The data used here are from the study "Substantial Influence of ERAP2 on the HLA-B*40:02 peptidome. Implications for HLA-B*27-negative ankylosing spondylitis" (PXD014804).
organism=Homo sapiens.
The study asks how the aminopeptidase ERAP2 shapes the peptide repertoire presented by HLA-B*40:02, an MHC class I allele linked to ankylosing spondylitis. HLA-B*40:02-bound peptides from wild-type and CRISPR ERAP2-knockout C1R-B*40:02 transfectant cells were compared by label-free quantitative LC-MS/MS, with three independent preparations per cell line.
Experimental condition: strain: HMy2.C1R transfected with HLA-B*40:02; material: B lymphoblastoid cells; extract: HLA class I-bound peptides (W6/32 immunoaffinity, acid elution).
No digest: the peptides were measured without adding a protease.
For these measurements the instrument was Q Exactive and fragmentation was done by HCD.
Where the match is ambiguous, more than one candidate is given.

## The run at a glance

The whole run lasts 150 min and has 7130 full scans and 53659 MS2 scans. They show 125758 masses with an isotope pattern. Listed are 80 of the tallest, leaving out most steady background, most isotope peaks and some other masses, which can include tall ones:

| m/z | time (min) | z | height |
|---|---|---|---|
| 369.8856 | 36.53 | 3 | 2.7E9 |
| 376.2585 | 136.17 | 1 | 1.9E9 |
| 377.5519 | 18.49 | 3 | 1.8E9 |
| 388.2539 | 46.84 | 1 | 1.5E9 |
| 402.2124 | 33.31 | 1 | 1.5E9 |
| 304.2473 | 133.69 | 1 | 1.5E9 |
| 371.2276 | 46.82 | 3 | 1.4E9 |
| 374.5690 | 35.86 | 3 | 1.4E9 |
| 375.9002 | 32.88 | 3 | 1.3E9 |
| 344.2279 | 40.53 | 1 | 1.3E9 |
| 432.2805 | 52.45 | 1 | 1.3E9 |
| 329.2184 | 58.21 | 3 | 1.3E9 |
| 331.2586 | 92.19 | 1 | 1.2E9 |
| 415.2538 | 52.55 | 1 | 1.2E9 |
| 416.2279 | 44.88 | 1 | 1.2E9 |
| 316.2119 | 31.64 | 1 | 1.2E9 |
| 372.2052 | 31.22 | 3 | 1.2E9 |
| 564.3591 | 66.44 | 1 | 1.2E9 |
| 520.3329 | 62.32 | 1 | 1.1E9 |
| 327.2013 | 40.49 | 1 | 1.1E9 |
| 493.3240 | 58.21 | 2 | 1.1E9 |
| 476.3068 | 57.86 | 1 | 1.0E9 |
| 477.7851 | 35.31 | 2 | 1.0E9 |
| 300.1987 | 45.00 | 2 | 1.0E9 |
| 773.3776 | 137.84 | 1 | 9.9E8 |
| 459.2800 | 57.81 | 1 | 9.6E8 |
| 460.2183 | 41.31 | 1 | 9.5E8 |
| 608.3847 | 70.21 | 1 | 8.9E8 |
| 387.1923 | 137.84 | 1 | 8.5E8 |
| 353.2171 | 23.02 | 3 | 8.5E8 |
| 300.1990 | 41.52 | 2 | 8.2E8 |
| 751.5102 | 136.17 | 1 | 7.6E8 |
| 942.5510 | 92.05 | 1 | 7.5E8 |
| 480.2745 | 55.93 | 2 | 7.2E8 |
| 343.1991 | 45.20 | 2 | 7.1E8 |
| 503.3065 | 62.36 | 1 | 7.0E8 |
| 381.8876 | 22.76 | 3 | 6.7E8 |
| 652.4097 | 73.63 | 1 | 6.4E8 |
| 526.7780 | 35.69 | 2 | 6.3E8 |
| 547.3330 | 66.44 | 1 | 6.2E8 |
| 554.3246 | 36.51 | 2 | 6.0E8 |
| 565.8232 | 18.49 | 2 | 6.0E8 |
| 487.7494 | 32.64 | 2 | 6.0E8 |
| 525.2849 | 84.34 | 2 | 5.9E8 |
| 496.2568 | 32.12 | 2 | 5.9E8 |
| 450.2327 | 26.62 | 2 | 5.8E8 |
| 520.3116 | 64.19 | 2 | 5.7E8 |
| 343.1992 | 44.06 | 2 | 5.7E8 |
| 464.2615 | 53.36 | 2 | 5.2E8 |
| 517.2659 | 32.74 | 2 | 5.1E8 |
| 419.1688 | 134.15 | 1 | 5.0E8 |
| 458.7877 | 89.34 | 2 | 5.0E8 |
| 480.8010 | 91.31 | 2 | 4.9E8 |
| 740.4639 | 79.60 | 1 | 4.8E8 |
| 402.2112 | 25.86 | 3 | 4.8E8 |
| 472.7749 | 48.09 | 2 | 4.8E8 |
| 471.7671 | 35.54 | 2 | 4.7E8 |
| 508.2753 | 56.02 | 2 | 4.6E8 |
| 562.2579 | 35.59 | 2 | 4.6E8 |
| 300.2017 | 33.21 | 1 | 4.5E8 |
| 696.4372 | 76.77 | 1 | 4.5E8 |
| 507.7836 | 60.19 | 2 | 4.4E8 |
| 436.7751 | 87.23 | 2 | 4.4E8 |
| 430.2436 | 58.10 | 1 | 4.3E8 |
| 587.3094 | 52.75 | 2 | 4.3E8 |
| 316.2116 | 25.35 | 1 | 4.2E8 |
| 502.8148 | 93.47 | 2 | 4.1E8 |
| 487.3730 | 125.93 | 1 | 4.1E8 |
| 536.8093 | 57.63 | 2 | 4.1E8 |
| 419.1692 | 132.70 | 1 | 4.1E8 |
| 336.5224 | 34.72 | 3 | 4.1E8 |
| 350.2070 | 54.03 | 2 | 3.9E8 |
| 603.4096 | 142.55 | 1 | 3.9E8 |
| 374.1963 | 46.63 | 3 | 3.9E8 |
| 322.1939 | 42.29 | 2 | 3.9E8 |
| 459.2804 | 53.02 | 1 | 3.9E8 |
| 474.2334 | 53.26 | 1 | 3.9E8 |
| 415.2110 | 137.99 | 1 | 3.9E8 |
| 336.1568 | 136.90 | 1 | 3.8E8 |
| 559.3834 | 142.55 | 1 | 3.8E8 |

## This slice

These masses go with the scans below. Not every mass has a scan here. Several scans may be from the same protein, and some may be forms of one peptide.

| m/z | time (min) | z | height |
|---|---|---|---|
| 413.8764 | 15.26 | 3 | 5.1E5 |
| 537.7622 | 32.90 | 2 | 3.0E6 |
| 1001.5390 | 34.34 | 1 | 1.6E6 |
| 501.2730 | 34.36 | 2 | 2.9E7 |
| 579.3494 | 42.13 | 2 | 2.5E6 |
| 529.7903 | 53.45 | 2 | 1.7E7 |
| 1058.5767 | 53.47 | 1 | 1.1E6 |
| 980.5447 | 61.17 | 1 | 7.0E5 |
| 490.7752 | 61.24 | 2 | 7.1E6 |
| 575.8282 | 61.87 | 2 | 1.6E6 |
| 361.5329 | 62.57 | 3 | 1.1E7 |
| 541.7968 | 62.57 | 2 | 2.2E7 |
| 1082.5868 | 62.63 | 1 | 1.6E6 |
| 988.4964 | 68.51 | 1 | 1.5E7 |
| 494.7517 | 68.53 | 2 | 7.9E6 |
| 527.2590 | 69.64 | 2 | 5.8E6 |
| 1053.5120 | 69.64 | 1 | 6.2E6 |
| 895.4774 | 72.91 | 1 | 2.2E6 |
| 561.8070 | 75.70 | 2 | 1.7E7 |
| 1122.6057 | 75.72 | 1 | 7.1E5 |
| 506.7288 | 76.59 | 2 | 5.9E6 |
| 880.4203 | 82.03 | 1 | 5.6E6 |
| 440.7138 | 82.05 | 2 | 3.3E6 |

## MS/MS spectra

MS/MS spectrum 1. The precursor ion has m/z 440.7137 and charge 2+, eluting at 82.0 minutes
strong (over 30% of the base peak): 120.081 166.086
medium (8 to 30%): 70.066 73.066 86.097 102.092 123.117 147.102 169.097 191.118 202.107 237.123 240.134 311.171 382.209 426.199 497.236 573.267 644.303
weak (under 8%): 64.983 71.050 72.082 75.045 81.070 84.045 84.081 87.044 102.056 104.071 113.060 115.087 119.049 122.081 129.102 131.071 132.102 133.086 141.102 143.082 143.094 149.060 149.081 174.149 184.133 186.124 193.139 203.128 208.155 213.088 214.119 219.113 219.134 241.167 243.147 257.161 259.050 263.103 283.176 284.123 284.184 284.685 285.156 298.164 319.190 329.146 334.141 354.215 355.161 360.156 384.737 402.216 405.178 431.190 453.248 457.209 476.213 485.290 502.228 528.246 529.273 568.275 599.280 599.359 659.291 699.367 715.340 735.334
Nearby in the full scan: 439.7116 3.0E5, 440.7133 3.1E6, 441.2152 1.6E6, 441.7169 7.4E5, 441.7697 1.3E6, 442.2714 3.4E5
Sequence: AFDPAAAAF
Probability correct: 99%
Annotation: y1+ 166.086, Imm-F 120.081, int. PAA 240.134, a2+ 191.118, y2+ 237.123, int. PAAA 311.171, b7+ 644.303, b6+ 573.267, int. PAAAA 382.209, int. PA 169.097, Imm-P 70.066, b2+ 219.113, int. DPAA 355.161, int. AA 143.082, int. DPA 284.123, int. AAA 214.119, b3+ 334.141, b8+ 715.340, b5+ 502.228, int. AA-CO 115.087, int. FD 263.103, int. AAAA 285.156, int. PA-CO 141.102, b4+ 431.190, int. DP 213.088, int. FDP 360.156

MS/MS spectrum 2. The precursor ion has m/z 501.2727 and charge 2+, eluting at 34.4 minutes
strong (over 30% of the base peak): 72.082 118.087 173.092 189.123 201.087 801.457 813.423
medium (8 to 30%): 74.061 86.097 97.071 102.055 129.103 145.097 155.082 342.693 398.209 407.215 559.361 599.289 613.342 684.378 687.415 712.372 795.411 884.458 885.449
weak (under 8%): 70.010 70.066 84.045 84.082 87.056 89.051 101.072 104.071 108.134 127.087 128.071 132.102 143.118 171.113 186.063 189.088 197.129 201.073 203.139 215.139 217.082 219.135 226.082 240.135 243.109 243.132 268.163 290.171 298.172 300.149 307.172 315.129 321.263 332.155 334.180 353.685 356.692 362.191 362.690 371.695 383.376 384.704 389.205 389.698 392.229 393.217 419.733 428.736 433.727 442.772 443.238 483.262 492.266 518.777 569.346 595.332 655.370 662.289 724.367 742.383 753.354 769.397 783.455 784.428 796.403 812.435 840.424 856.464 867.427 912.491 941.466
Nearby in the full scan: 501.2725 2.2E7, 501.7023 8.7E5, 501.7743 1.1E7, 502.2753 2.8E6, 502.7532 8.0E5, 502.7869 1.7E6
Sequence: AENQRITAV
Probability correct: 99%
Annotation: a2+ 173.092, y7+ 801.457, b2+ 201.087, y2+ 189.123, y1+ 118.087, Imm-V 72.082, b7+ 813.423, Imm-L/I 86.097, b8+ 884.458, Imm-E 102.055, b5+ 599.289, b6+ 712.372, b7-H2O++ 398.209, a6+ 684.378, b7++ 407.215, y6+ 687.415, y5+ 559.361, b7-H2O+ 795.411, Imm-T 74.061, Imm-N 87.056, b7-NH3+ 796.403, a8+ 856.464, y7-NH3+ 784.428, y3+ 290.171, b8-H2O++ 433.727, Imm-E-H2O 84.045, b5++ 300.149, int. IT-H2O 197.129, int. IT 215.139, b8-NH3+ 867.427, b3+ 315.129, y8-H2O+ 912.491, y7-H2O+ 783.455, int. NQ 243.109, Imm-Q 101.072, b6++ 356.692, y2-H2O+ 171.113, y7-H2O++ 392.229, prec-H2O++ 492.266

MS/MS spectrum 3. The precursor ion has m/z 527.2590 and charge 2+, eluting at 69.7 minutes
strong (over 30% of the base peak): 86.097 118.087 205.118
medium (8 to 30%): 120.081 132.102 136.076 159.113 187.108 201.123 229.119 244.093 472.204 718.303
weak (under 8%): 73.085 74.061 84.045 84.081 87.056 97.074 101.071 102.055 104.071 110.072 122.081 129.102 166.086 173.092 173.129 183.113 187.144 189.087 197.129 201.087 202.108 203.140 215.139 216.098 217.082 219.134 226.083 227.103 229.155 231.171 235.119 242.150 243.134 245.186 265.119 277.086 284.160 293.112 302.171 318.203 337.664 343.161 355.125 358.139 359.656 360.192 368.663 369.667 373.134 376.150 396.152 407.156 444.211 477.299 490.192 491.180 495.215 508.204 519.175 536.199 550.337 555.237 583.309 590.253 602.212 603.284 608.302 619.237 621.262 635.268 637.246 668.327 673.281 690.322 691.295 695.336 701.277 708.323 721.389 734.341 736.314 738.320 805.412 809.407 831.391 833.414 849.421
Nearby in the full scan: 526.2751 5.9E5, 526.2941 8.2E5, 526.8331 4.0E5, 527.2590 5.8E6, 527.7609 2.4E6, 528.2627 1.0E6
Sequence: VENEYTISV
Probability correct: 99%
Annotation: Imm-L/I 86.097, y2+ 205.118, y1+ 118.087, a2+ 201.123, Imm-Y 136.076, y2-H2O+ 187.108, int. EN 244.093, b6-H2O+ 718.303, b2+ 229.119, b4+ 472.204, int. TI 215.139, Imm-E-H2O 84.045, int. NEY 407.156, b6+ 736.314, int. ENE 373.134, b3+ 343.161, Imm-E 102.055, Imm-T 74.061, int. TI-CO 187.144, b5+ 635.268, int. NEYT 508.204, a4+ 444.211, Imm-N 87.056, int. EN-H2O 226.083, int. ENE-H2O 355.125, y3+ 318.203, int. ENEY 536.199, b7-H2O+ 831.391, int. YT 265.119, a6+ 708.323, int. TI-H2O 197.129, int. TIS 302.171, int. EN-CO 216.098, int. TIS-H2O 284.160, int. EY 293.112

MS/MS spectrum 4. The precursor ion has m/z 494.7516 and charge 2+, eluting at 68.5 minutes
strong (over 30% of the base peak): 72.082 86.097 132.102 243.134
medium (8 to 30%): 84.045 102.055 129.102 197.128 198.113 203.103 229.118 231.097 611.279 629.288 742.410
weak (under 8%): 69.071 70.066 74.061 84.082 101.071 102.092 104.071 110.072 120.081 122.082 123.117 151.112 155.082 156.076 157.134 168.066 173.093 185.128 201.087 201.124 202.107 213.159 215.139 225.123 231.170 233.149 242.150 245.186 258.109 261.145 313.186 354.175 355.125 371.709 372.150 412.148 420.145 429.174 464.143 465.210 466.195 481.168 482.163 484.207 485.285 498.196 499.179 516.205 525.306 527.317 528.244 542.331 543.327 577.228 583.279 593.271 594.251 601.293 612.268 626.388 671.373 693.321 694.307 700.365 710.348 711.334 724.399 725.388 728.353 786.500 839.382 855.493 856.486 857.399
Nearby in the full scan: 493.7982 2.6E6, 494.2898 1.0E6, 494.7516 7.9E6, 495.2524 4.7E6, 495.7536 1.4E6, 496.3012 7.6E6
Sequence: QENGSLVEI
Probability correct: 99%
Annotation: Imm-L/I 86.097, Imm-V 72.082, y1+ 132.102, y2-H2O+ 243.134, Imm-E 102.055, b6-H2O+ 611.279, b6+ 629.288, int. VE 229.118, Imm-E-H2O 84.045, y2+ 261.145, b6-NH3+ 612.268, int. SL 201.124, b5+ 516.205, b7-H2O+ 710.348, b7-NH3+ 711.334, b7+ 728.353, b2+ 258.109, b4-NH3+ 412.148, a1+ 101.071, b5-H2O+ 498.196, b5-NH3+ 499.179, b8-H2O+ 839.382, a6+ 601.293, b8+ 857.399, a7+ 700.365, b3-NH3+ 355.125, int. LV 213.159, b4+ 429.174, b3+ 372.150

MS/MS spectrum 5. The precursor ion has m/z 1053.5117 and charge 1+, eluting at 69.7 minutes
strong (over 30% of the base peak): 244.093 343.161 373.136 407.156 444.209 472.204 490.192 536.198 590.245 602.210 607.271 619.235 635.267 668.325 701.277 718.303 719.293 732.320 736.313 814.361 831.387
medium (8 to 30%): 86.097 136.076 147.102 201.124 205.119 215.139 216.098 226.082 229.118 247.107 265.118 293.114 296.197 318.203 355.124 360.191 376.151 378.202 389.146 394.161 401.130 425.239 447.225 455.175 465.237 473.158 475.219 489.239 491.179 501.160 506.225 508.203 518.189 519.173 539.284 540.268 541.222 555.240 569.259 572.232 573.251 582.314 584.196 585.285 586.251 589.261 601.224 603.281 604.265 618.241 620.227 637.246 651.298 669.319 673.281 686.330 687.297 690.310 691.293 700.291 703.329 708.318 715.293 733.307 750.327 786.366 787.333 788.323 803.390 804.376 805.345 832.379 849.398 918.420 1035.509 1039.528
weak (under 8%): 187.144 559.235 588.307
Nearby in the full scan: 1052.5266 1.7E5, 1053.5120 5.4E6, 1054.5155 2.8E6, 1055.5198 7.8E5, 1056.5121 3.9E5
The same neutral mass as scan 3, at another charge and at about the same time. The peaks in common include scan 3's b2+, b3+, b4+, b5+, b6+, y2+ and y3+.
Sequence: VENEYTISV
Probability correct: 98%
Annotation: b4+ 472.204, b6-H2O+ 718.303, int. NEY 407.156, b7-H2O+ 831.387, b6+ 736.313, b5+ 635.267, int. ENE 373.136, b3+ 343.161, a5+ 607.271, b6-NH3+ 719.293, int. ENEY 536.198, a4+ 444.209, b2+ 229.118, int. NEYT 508.203, b7-NH3+ 832.379, b7+ 849.398, int. YTI-H2O 360.191, int. ENE-H2O 355.124, Imm-Y 136.076, int. EYT-H2O 376.151, Imm-L/I 86.097, b5-NH3+ 618.241, int. NEY-H2O 389.146, b4-NH3+ 455.175, y2+ 205.119, a2+ 201.124, b8-H2O+ 918.420, a6+ 708.318, int. EYT 394.161, y5+ 582.314, y3+ 318.203, int. YTIS 465.237, int. YTI 378.202, prec-H2O+ 1035.509

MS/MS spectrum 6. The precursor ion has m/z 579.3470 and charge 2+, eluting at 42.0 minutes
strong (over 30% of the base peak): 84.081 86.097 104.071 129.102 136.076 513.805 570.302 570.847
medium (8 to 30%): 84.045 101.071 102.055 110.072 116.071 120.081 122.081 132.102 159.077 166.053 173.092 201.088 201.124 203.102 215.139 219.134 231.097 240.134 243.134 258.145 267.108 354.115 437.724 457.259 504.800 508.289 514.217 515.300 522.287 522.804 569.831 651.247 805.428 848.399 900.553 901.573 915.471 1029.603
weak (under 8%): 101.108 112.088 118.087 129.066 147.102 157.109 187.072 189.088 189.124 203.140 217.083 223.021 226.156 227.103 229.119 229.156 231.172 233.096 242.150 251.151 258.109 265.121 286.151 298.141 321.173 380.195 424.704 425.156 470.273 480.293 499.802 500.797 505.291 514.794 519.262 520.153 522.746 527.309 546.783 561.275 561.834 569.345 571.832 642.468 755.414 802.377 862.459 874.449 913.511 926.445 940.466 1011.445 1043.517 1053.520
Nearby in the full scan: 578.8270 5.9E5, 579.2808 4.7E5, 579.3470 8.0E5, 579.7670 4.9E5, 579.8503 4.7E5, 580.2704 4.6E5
Sequence: KEELRKELL
Probability correct: 40%
Competing matches: KEEEIRKIL, probability 20%
More than one sequence is compatible with the scan.
Annotation, taking the likeliest candidate: Imm-L/I 86.097, Imm-K-NH3 84.081, b8++ 513.805, y8+ 1029.603, y7+ 900.553, y1+ 132.102, b2-H2O+ 240.134, Imm-E-H2O 84.045, Imm-E 102.055, b7++ 457.259, b2+ 258.145, b8-H2O++ 504.800, y8++ 515.300, a1+ 101.108, b8-NH3++ 505.291, b7+ 913.511, Imm-R-NH3 112.088

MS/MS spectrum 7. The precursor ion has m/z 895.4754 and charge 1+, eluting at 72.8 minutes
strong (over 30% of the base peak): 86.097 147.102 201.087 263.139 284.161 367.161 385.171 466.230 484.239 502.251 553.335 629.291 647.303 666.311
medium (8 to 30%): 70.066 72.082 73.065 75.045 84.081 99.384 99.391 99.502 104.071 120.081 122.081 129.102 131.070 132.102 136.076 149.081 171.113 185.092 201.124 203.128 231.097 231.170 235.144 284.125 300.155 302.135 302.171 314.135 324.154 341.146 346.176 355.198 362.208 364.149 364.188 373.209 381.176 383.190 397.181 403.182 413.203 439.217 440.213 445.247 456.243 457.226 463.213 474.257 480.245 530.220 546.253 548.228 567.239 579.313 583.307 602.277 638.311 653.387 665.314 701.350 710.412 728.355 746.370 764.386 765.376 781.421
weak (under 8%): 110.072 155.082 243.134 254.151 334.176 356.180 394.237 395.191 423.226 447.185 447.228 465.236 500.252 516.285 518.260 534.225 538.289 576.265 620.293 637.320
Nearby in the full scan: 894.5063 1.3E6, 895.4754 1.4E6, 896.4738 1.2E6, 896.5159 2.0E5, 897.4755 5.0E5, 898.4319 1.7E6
Sequence: AETTVYVI
Probability correct: 95%
Annotation: b5-H2O+ 484.239, b4-H2O+ 385.171, b6-H2O+ 647.303, b5+ 502.251, Imm-L/I 86.097, int. TTV-H2O 284.161, b2+ 201.087, b6+ 665.314, a5+ 474.257, Imm-V 72.082, b4+ 403.182, b3+ 302.135, b7-H2O+ 746.370, int. TVY 364.188, Imm-Y 136.076, int. TTV 302.171, int. TVY-H2O 346.176, y2+ 231.170, int. VYV 362.208, y1+ 132.102, b7+ 764.386, y3+ 394.237, int. TTVY 465.236, a6+ 637.320

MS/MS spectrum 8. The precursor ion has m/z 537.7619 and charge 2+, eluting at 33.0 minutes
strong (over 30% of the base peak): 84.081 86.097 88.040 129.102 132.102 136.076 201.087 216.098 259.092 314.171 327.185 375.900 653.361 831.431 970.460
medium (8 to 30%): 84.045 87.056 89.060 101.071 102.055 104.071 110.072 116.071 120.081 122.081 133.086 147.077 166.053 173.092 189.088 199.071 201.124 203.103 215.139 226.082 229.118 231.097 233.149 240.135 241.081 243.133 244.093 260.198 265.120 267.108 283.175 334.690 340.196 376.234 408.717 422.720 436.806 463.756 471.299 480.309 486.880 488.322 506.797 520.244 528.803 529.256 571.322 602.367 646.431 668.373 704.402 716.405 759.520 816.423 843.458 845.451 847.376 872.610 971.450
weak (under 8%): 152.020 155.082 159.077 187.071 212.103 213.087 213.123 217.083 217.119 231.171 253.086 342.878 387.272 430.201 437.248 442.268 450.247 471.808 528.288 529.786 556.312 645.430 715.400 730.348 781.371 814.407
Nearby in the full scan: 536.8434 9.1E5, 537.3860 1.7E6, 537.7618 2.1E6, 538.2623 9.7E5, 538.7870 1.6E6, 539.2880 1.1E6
Sequence: NEDNNTRVL
Probability correct: 99%
Annotation: Imm-L/I 86.097, y7+ 831.431, Imm-D 88.040, a2+ 216.098, y1+ 132.102, b2+ 244.093, Imm-E 102.055, y6+ 716.405, a1+ 87.056, prec-NH3++ 529.256, b2-H2O+ 226.082, Imm-E-H2O 84.045, y5+ 602.367, y4+ 488.322, y7-NH3+ 814.407, y2+ 231.171, y3+ 387.272

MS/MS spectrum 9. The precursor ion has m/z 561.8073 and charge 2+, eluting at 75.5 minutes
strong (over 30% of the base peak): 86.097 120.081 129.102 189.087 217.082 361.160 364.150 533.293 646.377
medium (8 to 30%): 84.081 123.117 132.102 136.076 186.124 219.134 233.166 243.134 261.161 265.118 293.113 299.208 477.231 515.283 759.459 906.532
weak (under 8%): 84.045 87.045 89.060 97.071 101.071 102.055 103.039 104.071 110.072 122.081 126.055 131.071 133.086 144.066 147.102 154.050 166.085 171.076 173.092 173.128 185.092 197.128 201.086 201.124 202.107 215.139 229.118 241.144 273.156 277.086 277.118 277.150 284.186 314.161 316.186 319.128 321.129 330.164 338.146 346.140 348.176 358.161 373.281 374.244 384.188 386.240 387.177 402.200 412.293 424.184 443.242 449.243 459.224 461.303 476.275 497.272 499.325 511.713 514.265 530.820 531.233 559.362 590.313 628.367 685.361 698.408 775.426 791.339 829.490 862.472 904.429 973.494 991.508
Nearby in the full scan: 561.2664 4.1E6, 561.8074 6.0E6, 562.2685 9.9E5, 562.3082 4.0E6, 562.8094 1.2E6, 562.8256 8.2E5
Sequence: SEFILGKSEL
Probability correct: 99%
Annotation: b2+ 217.082, y6+ 646.377, Imm-L/I 86.097, b3+ 364.150, Imm-F 120.081, y5+ 533.293, a2+ 189.087, int. FI-CO 233.166, y1+ 132.102, y7+ 759.459, int. GK 186.124, y8+ 906.532, y5-H2O+ 515.283, int. FI 261.161, y2-H2O+ 243.134, Imm-K-NH3 84.081, b4+ 477.231, int. LGK 299.208, y6-H2O+ 628.367, y4+ 476.275, int. LGKS 386.240, a4+ 449.243, int. GKSE 402.200, Imm-E 102.055, Imm-E-H2O 84.045, b9+ 991.508, b7+ 775.426, b3-H2O+ 346.140, int. ILGK 412.293, y3-H2O+ 330.164, int. EF 277.118, b9-H2O+ 973.494, y3+ 348.176, int. FIL 374.244, b4-H2O+ 459.224, int. GKS 273.156, b8+ 862.472, b5+ 590.313

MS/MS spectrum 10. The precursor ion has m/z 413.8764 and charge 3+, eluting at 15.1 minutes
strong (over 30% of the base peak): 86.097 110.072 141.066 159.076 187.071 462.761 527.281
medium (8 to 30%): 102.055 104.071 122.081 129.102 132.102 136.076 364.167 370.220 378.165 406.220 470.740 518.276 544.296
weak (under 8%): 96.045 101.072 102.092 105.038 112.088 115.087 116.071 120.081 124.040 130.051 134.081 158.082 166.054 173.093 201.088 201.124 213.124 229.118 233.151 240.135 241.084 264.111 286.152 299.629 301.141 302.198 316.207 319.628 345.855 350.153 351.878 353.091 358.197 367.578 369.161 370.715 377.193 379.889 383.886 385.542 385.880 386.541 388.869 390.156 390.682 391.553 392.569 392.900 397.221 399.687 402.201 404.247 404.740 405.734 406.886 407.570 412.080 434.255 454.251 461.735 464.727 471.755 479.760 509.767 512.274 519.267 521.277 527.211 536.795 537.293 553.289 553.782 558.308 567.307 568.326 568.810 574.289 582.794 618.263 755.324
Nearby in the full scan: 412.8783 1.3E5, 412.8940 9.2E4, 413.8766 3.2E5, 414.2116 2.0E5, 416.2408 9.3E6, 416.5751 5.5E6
Sequence: no peptide assigned

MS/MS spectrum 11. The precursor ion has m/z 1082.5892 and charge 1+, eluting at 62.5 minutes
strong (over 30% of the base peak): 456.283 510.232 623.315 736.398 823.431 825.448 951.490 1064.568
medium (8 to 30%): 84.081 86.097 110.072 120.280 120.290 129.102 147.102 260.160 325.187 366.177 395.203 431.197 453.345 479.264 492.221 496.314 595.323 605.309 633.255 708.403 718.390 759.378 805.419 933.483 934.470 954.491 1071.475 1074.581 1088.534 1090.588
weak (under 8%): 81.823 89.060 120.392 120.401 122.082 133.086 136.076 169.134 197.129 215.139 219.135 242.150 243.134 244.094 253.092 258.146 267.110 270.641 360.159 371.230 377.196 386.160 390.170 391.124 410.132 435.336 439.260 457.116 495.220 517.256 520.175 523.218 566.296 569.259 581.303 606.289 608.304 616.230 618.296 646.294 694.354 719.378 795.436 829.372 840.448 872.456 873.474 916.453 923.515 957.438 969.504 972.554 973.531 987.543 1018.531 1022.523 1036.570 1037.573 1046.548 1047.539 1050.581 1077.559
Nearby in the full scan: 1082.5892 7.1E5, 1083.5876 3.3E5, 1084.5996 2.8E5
Sequence: KEHDILSQL
Probability correct: 99%
Annotation: b6+ 736.398, b5+ 623.315, b8+ 951.490, b7+ 823.431, b4+ 510.232, prec-H2O+ 1064.568, y7+ 825.448, b8-H2O+ 933.483, b3+ 395.203, a6+ 708.403, b7-H2O+ 805.419, b6-H2O+ 718.390, a5+ 595.323, int. HDIL 479.264, b4-H2O+ 492.221, y2+ 260.160, Imm-H 110.072, int. HDI 366.177, Imm-L/I 86.097, b8-NH3+ 934.470, y8+ 954.491, Imm-K-NH3 84.081, b5-H2O+ 605.309, int. HD 253.092, int. EHDI 495.220, y2-H2O+ 242.150, b6-NH3+ 719.378, a7+ 795.436, int. EH 267.110, b2+ 258.146, b5-NH3+ 606.289

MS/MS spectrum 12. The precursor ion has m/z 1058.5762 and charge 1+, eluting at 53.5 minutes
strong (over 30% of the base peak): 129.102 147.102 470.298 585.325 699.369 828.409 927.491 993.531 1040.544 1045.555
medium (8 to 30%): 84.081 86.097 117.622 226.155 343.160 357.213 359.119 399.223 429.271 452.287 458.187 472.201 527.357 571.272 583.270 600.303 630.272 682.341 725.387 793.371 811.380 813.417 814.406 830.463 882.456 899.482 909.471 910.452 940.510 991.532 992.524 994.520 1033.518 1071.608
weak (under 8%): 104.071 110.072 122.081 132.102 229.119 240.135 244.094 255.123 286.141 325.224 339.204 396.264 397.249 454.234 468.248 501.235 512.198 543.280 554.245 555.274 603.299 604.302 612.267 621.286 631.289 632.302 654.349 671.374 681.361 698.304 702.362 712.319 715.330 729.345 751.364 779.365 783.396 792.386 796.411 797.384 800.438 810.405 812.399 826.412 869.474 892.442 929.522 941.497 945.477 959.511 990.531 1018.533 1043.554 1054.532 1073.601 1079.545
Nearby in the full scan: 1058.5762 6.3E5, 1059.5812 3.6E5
Sequence: VEKIDNEVL
Probability correct: 99%
Annotation: b7+ 828.409, b6+ 699.369, b4+ 470.298, b5+ 585.325, b8-NH3+ 910.452, b3+ 357.213, y7+ 830.463, b7-NH3+ 811.380, b6-NH3+ 682.341, Imm-K-NH3 84.081, b4-H2O+ 452.287, int. IDNE 472.201, Imm-L/I 86.097, int. DNEV 458.187, y5-H2O+ 571.272, b8-H2O+ 909.471, int. IDN 343.160, int. DNE 359.119, b2+ 229.119, b7-H2O+ 810.405, y8+ 959.511, a6+ 671.374, b6-H2O+ 681.361, y8-H2O+ 941.497, int. NE 244.094, y1+ 132.102, y6+ 702.362

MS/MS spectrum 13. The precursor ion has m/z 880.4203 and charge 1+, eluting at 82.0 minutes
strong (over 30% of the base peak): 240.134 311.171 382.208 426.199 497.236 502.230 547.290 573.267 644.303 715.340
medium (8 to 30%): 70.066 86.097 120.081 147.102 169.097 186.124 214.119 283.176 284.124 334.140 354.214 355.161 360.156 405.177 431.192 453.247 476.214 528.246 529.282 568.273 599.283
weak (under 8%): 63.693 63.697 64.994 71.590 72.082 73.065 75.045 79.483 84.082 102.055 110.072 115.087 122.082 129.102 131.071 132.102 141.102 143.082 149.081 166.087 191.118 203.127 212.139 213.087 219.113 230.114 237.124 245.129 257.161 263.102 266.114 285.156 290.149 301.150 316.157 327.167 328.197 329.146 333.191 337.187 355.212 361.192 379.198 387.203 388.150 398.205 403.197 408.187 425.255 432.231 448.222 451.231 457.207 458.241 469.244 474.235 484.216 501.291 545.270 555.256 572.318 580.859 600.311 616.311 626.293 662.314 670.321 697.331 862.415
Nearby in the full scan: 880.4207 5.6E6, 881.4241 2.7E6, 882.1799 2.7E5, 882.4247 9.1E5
The same neutral mass as scan 1, in a different charge state and at about the same time. Shared peaks include scan 1's b3+, b4+, b5+, b6+, b7+, b8+, y1+ and y2+.
Sequence: AFDPAAAAF
Probability correct: 99%
Annotation: b7+ 644.303, int. PAAA 311.171, b6+ 573.267, int. PAA 240.134, int. PAAAA 382.208, b8+ 715.340, y6+ 547.290, b5+ 502.230, b3+ 334.140, int. DPAA 355.161, Imm-P 70.066, int. DPA 284.124, b4+ 431.192, int. AAA 214.119, int. FDP 360.156, Imm-F 120.081, int. AAAA 285.156, y2+ 237.124, a5+ 474.235, a6+ 545.270, y1+ 166.087, b5-H2O+ 484.216, y4+ 379.198, b7-H2O+ 626.293, b2+ 219.113, a7+ 616.311, b8-H2O+ 697.331, b6-H2O+ 555.256, a2+ 191.118, prec-H2O+ 862.415, y7+ 662.314, y3-H2O+ 290.149, a4+ 403.197

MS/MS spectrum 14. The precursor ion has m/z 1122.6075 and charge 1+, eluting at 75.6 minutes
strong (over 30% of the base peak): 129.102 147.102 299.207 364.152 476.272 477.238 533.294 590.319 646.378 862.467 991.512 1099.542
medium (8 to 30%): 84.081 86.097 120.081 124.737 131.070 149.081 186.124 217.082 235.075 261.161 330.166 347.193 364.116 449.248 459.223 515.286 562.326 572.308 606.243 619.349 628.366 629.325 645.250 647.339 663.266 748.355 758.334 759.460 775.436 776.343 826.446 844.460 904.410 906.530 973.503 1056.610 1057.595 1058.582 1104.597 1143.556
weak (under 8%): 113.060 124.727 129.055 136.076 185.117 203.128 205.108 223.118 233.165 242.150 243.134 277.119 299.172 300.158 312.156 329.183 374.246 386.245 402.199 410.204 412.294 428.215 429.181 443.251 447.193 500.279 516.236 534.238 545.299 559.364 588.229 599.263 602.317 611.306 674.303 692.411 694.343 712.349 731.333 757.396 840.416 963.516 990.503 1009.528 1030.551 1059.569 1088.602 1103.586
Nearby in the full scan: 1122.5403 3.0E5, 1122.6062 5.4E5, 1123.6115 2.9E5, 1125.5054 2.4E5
Same neutral mass as scan 9, in a different charge state and at about the same time. Shared peaks include scan 9's b7+, b8+, b9+, y4+, y5+, y6+, y7+ and y8+.
Sequence: SEFILGKSEL
Probability correct: 99%
Annotation: y5+ 533.294, b4+ 477.238, b3+ 364.152, y6+ 646.378, b8+ 862.467, b9+ 991.512, y4+ 476.272, b5+ 590.319, int. LGK 299.207, b9-H2O+ 973.503, b2+ 217.082, b7+ 775.436, b6+ 647.339, int. GK 186.124, prec-H2O+ 1104.597, y5-H2O+ 515.286, y8+ 906.530, Imm-L/I 86.097, b6-H2O+ 629.325, a5+ 562.326, y7+ 759.460, b5-H2O+ 572.308, Imm-F 120.081, y3-H2O+ 330.166, Imm-K-NH3 84.081, b8-H2O+ 844.460, y6-H2O+ 628.366, a6+ 619.349, int. FI 261.161, int. GKSE 402.199, int. ILGK 412.294, int. FI-CO 233.165, y2-H2O+ 243.134, int. FIL 374.246, a9+ 963.516, int. EF 277.119

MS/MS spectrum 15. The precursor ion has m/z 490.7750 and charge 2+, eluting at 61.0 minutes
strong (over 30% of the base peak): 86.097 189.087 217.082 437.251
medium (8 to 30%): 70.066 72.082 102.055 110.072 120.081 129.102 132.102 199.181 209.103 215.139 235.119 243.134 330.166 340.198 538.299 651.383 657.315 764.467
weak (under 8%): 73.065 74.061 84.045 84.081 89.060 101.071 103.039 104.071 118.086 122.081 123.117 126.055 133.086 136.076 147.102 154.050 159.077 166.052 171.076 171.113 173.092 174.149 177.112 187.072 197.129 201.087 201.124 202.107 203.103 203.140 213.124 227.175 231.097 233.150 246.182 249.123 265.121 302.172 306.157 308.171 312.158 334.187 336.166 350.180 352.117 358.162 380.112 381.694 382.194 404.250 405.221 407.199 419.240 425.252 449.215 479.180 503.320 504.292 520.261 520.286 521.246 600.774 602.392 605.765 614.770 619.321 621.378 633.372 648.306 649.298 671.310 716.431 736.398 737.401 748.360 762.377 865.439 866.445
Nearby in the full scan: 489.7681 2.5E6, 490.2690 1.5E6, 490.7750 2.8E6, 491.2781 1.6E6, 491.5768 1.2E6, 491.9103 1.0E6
Sequence: SELITPHAI
Probability correct: 99%
Annotation: Imm-L/I 86.097, b2+ 217.082, a2+ 189.087, y4+ 437.251, int. IT 215.139, y3+ 340.198, y1+ 132.102, y5+ 538.299, b3+ 330.166, int. EL 243.134, y7+ 764.467, int. PH 235.119, y6+ 651.383, Imm-H 110.072, int. LI-CO 199.181, int. HA 209.103, Imm-P 70.066, Imm-E 102.055, y6-H2O+ 633.372, Imm-E-H2O 84.045, Imm-T 74.061, y5-H2O+ 520.286, int. LI 227.175, int. TPH 336.166, y4-H2O+ 419.240, int. PHA 306.157, int. IT-H2O 197.129, b3-H2O+ 312.158, y2+ 203.140, a3+ 302.172

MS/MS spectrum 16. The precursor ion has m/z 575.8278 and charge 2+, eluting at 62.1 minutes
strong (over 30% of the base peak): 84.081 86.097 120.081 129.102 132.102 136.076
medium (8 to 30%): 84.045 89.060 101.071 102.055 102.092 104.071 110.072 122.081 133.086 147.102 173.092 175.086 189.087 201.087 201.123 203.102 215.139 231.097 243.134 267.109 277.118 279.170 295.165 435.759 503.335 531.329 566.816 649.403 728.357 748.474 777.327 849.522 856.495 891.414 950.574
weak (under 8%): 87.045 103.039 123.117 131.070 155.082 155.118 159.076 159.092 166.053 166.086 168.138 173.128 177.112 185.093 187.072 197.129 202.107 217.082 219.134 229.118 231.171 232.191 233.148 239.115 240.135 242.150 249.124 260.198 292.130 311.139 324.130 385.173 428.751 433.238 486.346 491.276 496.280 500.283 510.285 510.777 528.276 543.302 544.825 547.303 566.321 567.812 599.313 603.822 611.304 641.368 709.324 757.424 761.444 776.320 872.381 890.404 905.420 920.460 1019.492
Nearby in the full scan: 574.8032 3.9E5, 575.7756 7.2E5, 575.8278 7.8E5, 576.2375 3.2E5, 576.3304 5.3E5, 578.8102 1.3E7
Compared with scan 7, the neutral mass is about 255.17 Da heavier. The peaks in common include that scan's b2+. Shifted by that mass: that scan's y2+ to 486.346 (y4+ here), y3+ to 649.403 (y5+ here).
Sequence: AETTVYVIVR
Probability correct: 99%
Annotation: Imm-L/I 86.097, Imm-Y 136.076, y5+ 649.403, b2+ 201.087, a2+ 173.092, Imm-E 102.055, Imm-E-H2O 84.045, y8+ 950.574, y6+ 748.474, y7+ 849.522, prec-H2O++ 566.816, y4+ 486.346, b4-H2O+ 385.173

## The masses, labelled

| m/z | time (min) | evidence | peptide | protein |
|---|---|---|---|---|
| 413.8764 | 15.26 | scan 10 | not assigned | - |
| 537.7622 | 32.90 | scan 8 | NEDNNTRVL | CSTF3 |
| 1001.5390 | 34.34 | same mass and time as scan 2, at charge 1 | AENQRITAV | CSTF3 |
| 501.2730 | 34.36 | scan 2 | AENQRITAV | CSTF3 |
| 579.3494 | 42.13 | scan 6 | KEELRKELL (only a guess) | - |
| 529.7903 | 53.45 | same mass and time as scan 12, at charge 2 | VEKIDNEVL | PARP9 |
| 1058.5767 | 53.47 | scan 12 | VEKIDNEVL | PARP9 |
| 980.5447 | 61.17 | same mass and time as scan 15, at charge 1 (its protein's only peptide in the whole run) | SELITPHAI | EBF2 (or a close relative) (rests on one peptide) |
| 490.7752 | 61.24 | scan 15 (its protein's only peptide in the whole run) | SELITPHAI | EBF2 (or a close relative) (rests on one peptide) |
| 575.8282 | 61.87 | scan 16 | AETTVYVIVR | PIK3AP1 |
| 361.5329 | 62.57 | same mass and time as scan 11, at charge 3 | KEHDILSQL | PARP9 |
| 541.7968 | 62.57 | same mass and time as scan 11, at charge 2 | KEHDILSQL | PARP9 |
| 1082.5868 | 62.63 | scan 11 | KEHDILSQL | PARP9 |
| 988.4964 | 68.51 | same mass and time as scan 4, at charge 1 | QENGSLVEI | RPL9 |
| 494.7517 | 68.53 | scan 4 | QENGSLVEI | RPL9 |
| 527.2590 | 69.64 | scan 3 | VENEYTISV | PIK3AP1 |
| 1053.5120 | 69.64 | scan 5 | VENEYTISV | PIK3AP1 |
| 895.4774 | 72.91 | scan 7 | AETTVYVI | PIK3AP1 |
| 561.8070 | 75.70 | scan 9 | SEFILGKSEL | PARP9 |
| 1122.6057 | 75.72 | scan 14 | SEFILGKSEL | PARP9 |
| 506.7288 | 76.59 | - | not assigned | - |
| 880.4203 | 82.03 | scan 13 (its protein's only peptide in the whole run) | AFDPAAAAF | SPIB (rests on one peptide) |
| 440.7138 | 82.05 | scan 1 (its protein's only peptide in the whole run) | AFDPAAAAF | SPIB (rests on one peptide) |

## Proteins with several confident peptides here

- Scans 2 and 8: 2 peptides of Cleavage stimulation factor subunit 3 (CSTF3, Q12996). These scans cover residues 160-168 and 458-466 of its 717 residues.
- Scans 3, 5, 7 and 16: 3 peptides of Phosphoinositide 3-kinase adapter protein 1 (PIK3AP1, Q6ZUJ8). These scans cover residues 190-199 and 226-234 of its 805 residues.
- Scans 9, 11, 12 and 14: 3 peptides of Protein mono-ADP-ribosyltransferase PARP9 (PARP9, Q8IXQ6). These scans cover residues 292-301, 557-565 and 671-679 of its 854 residues.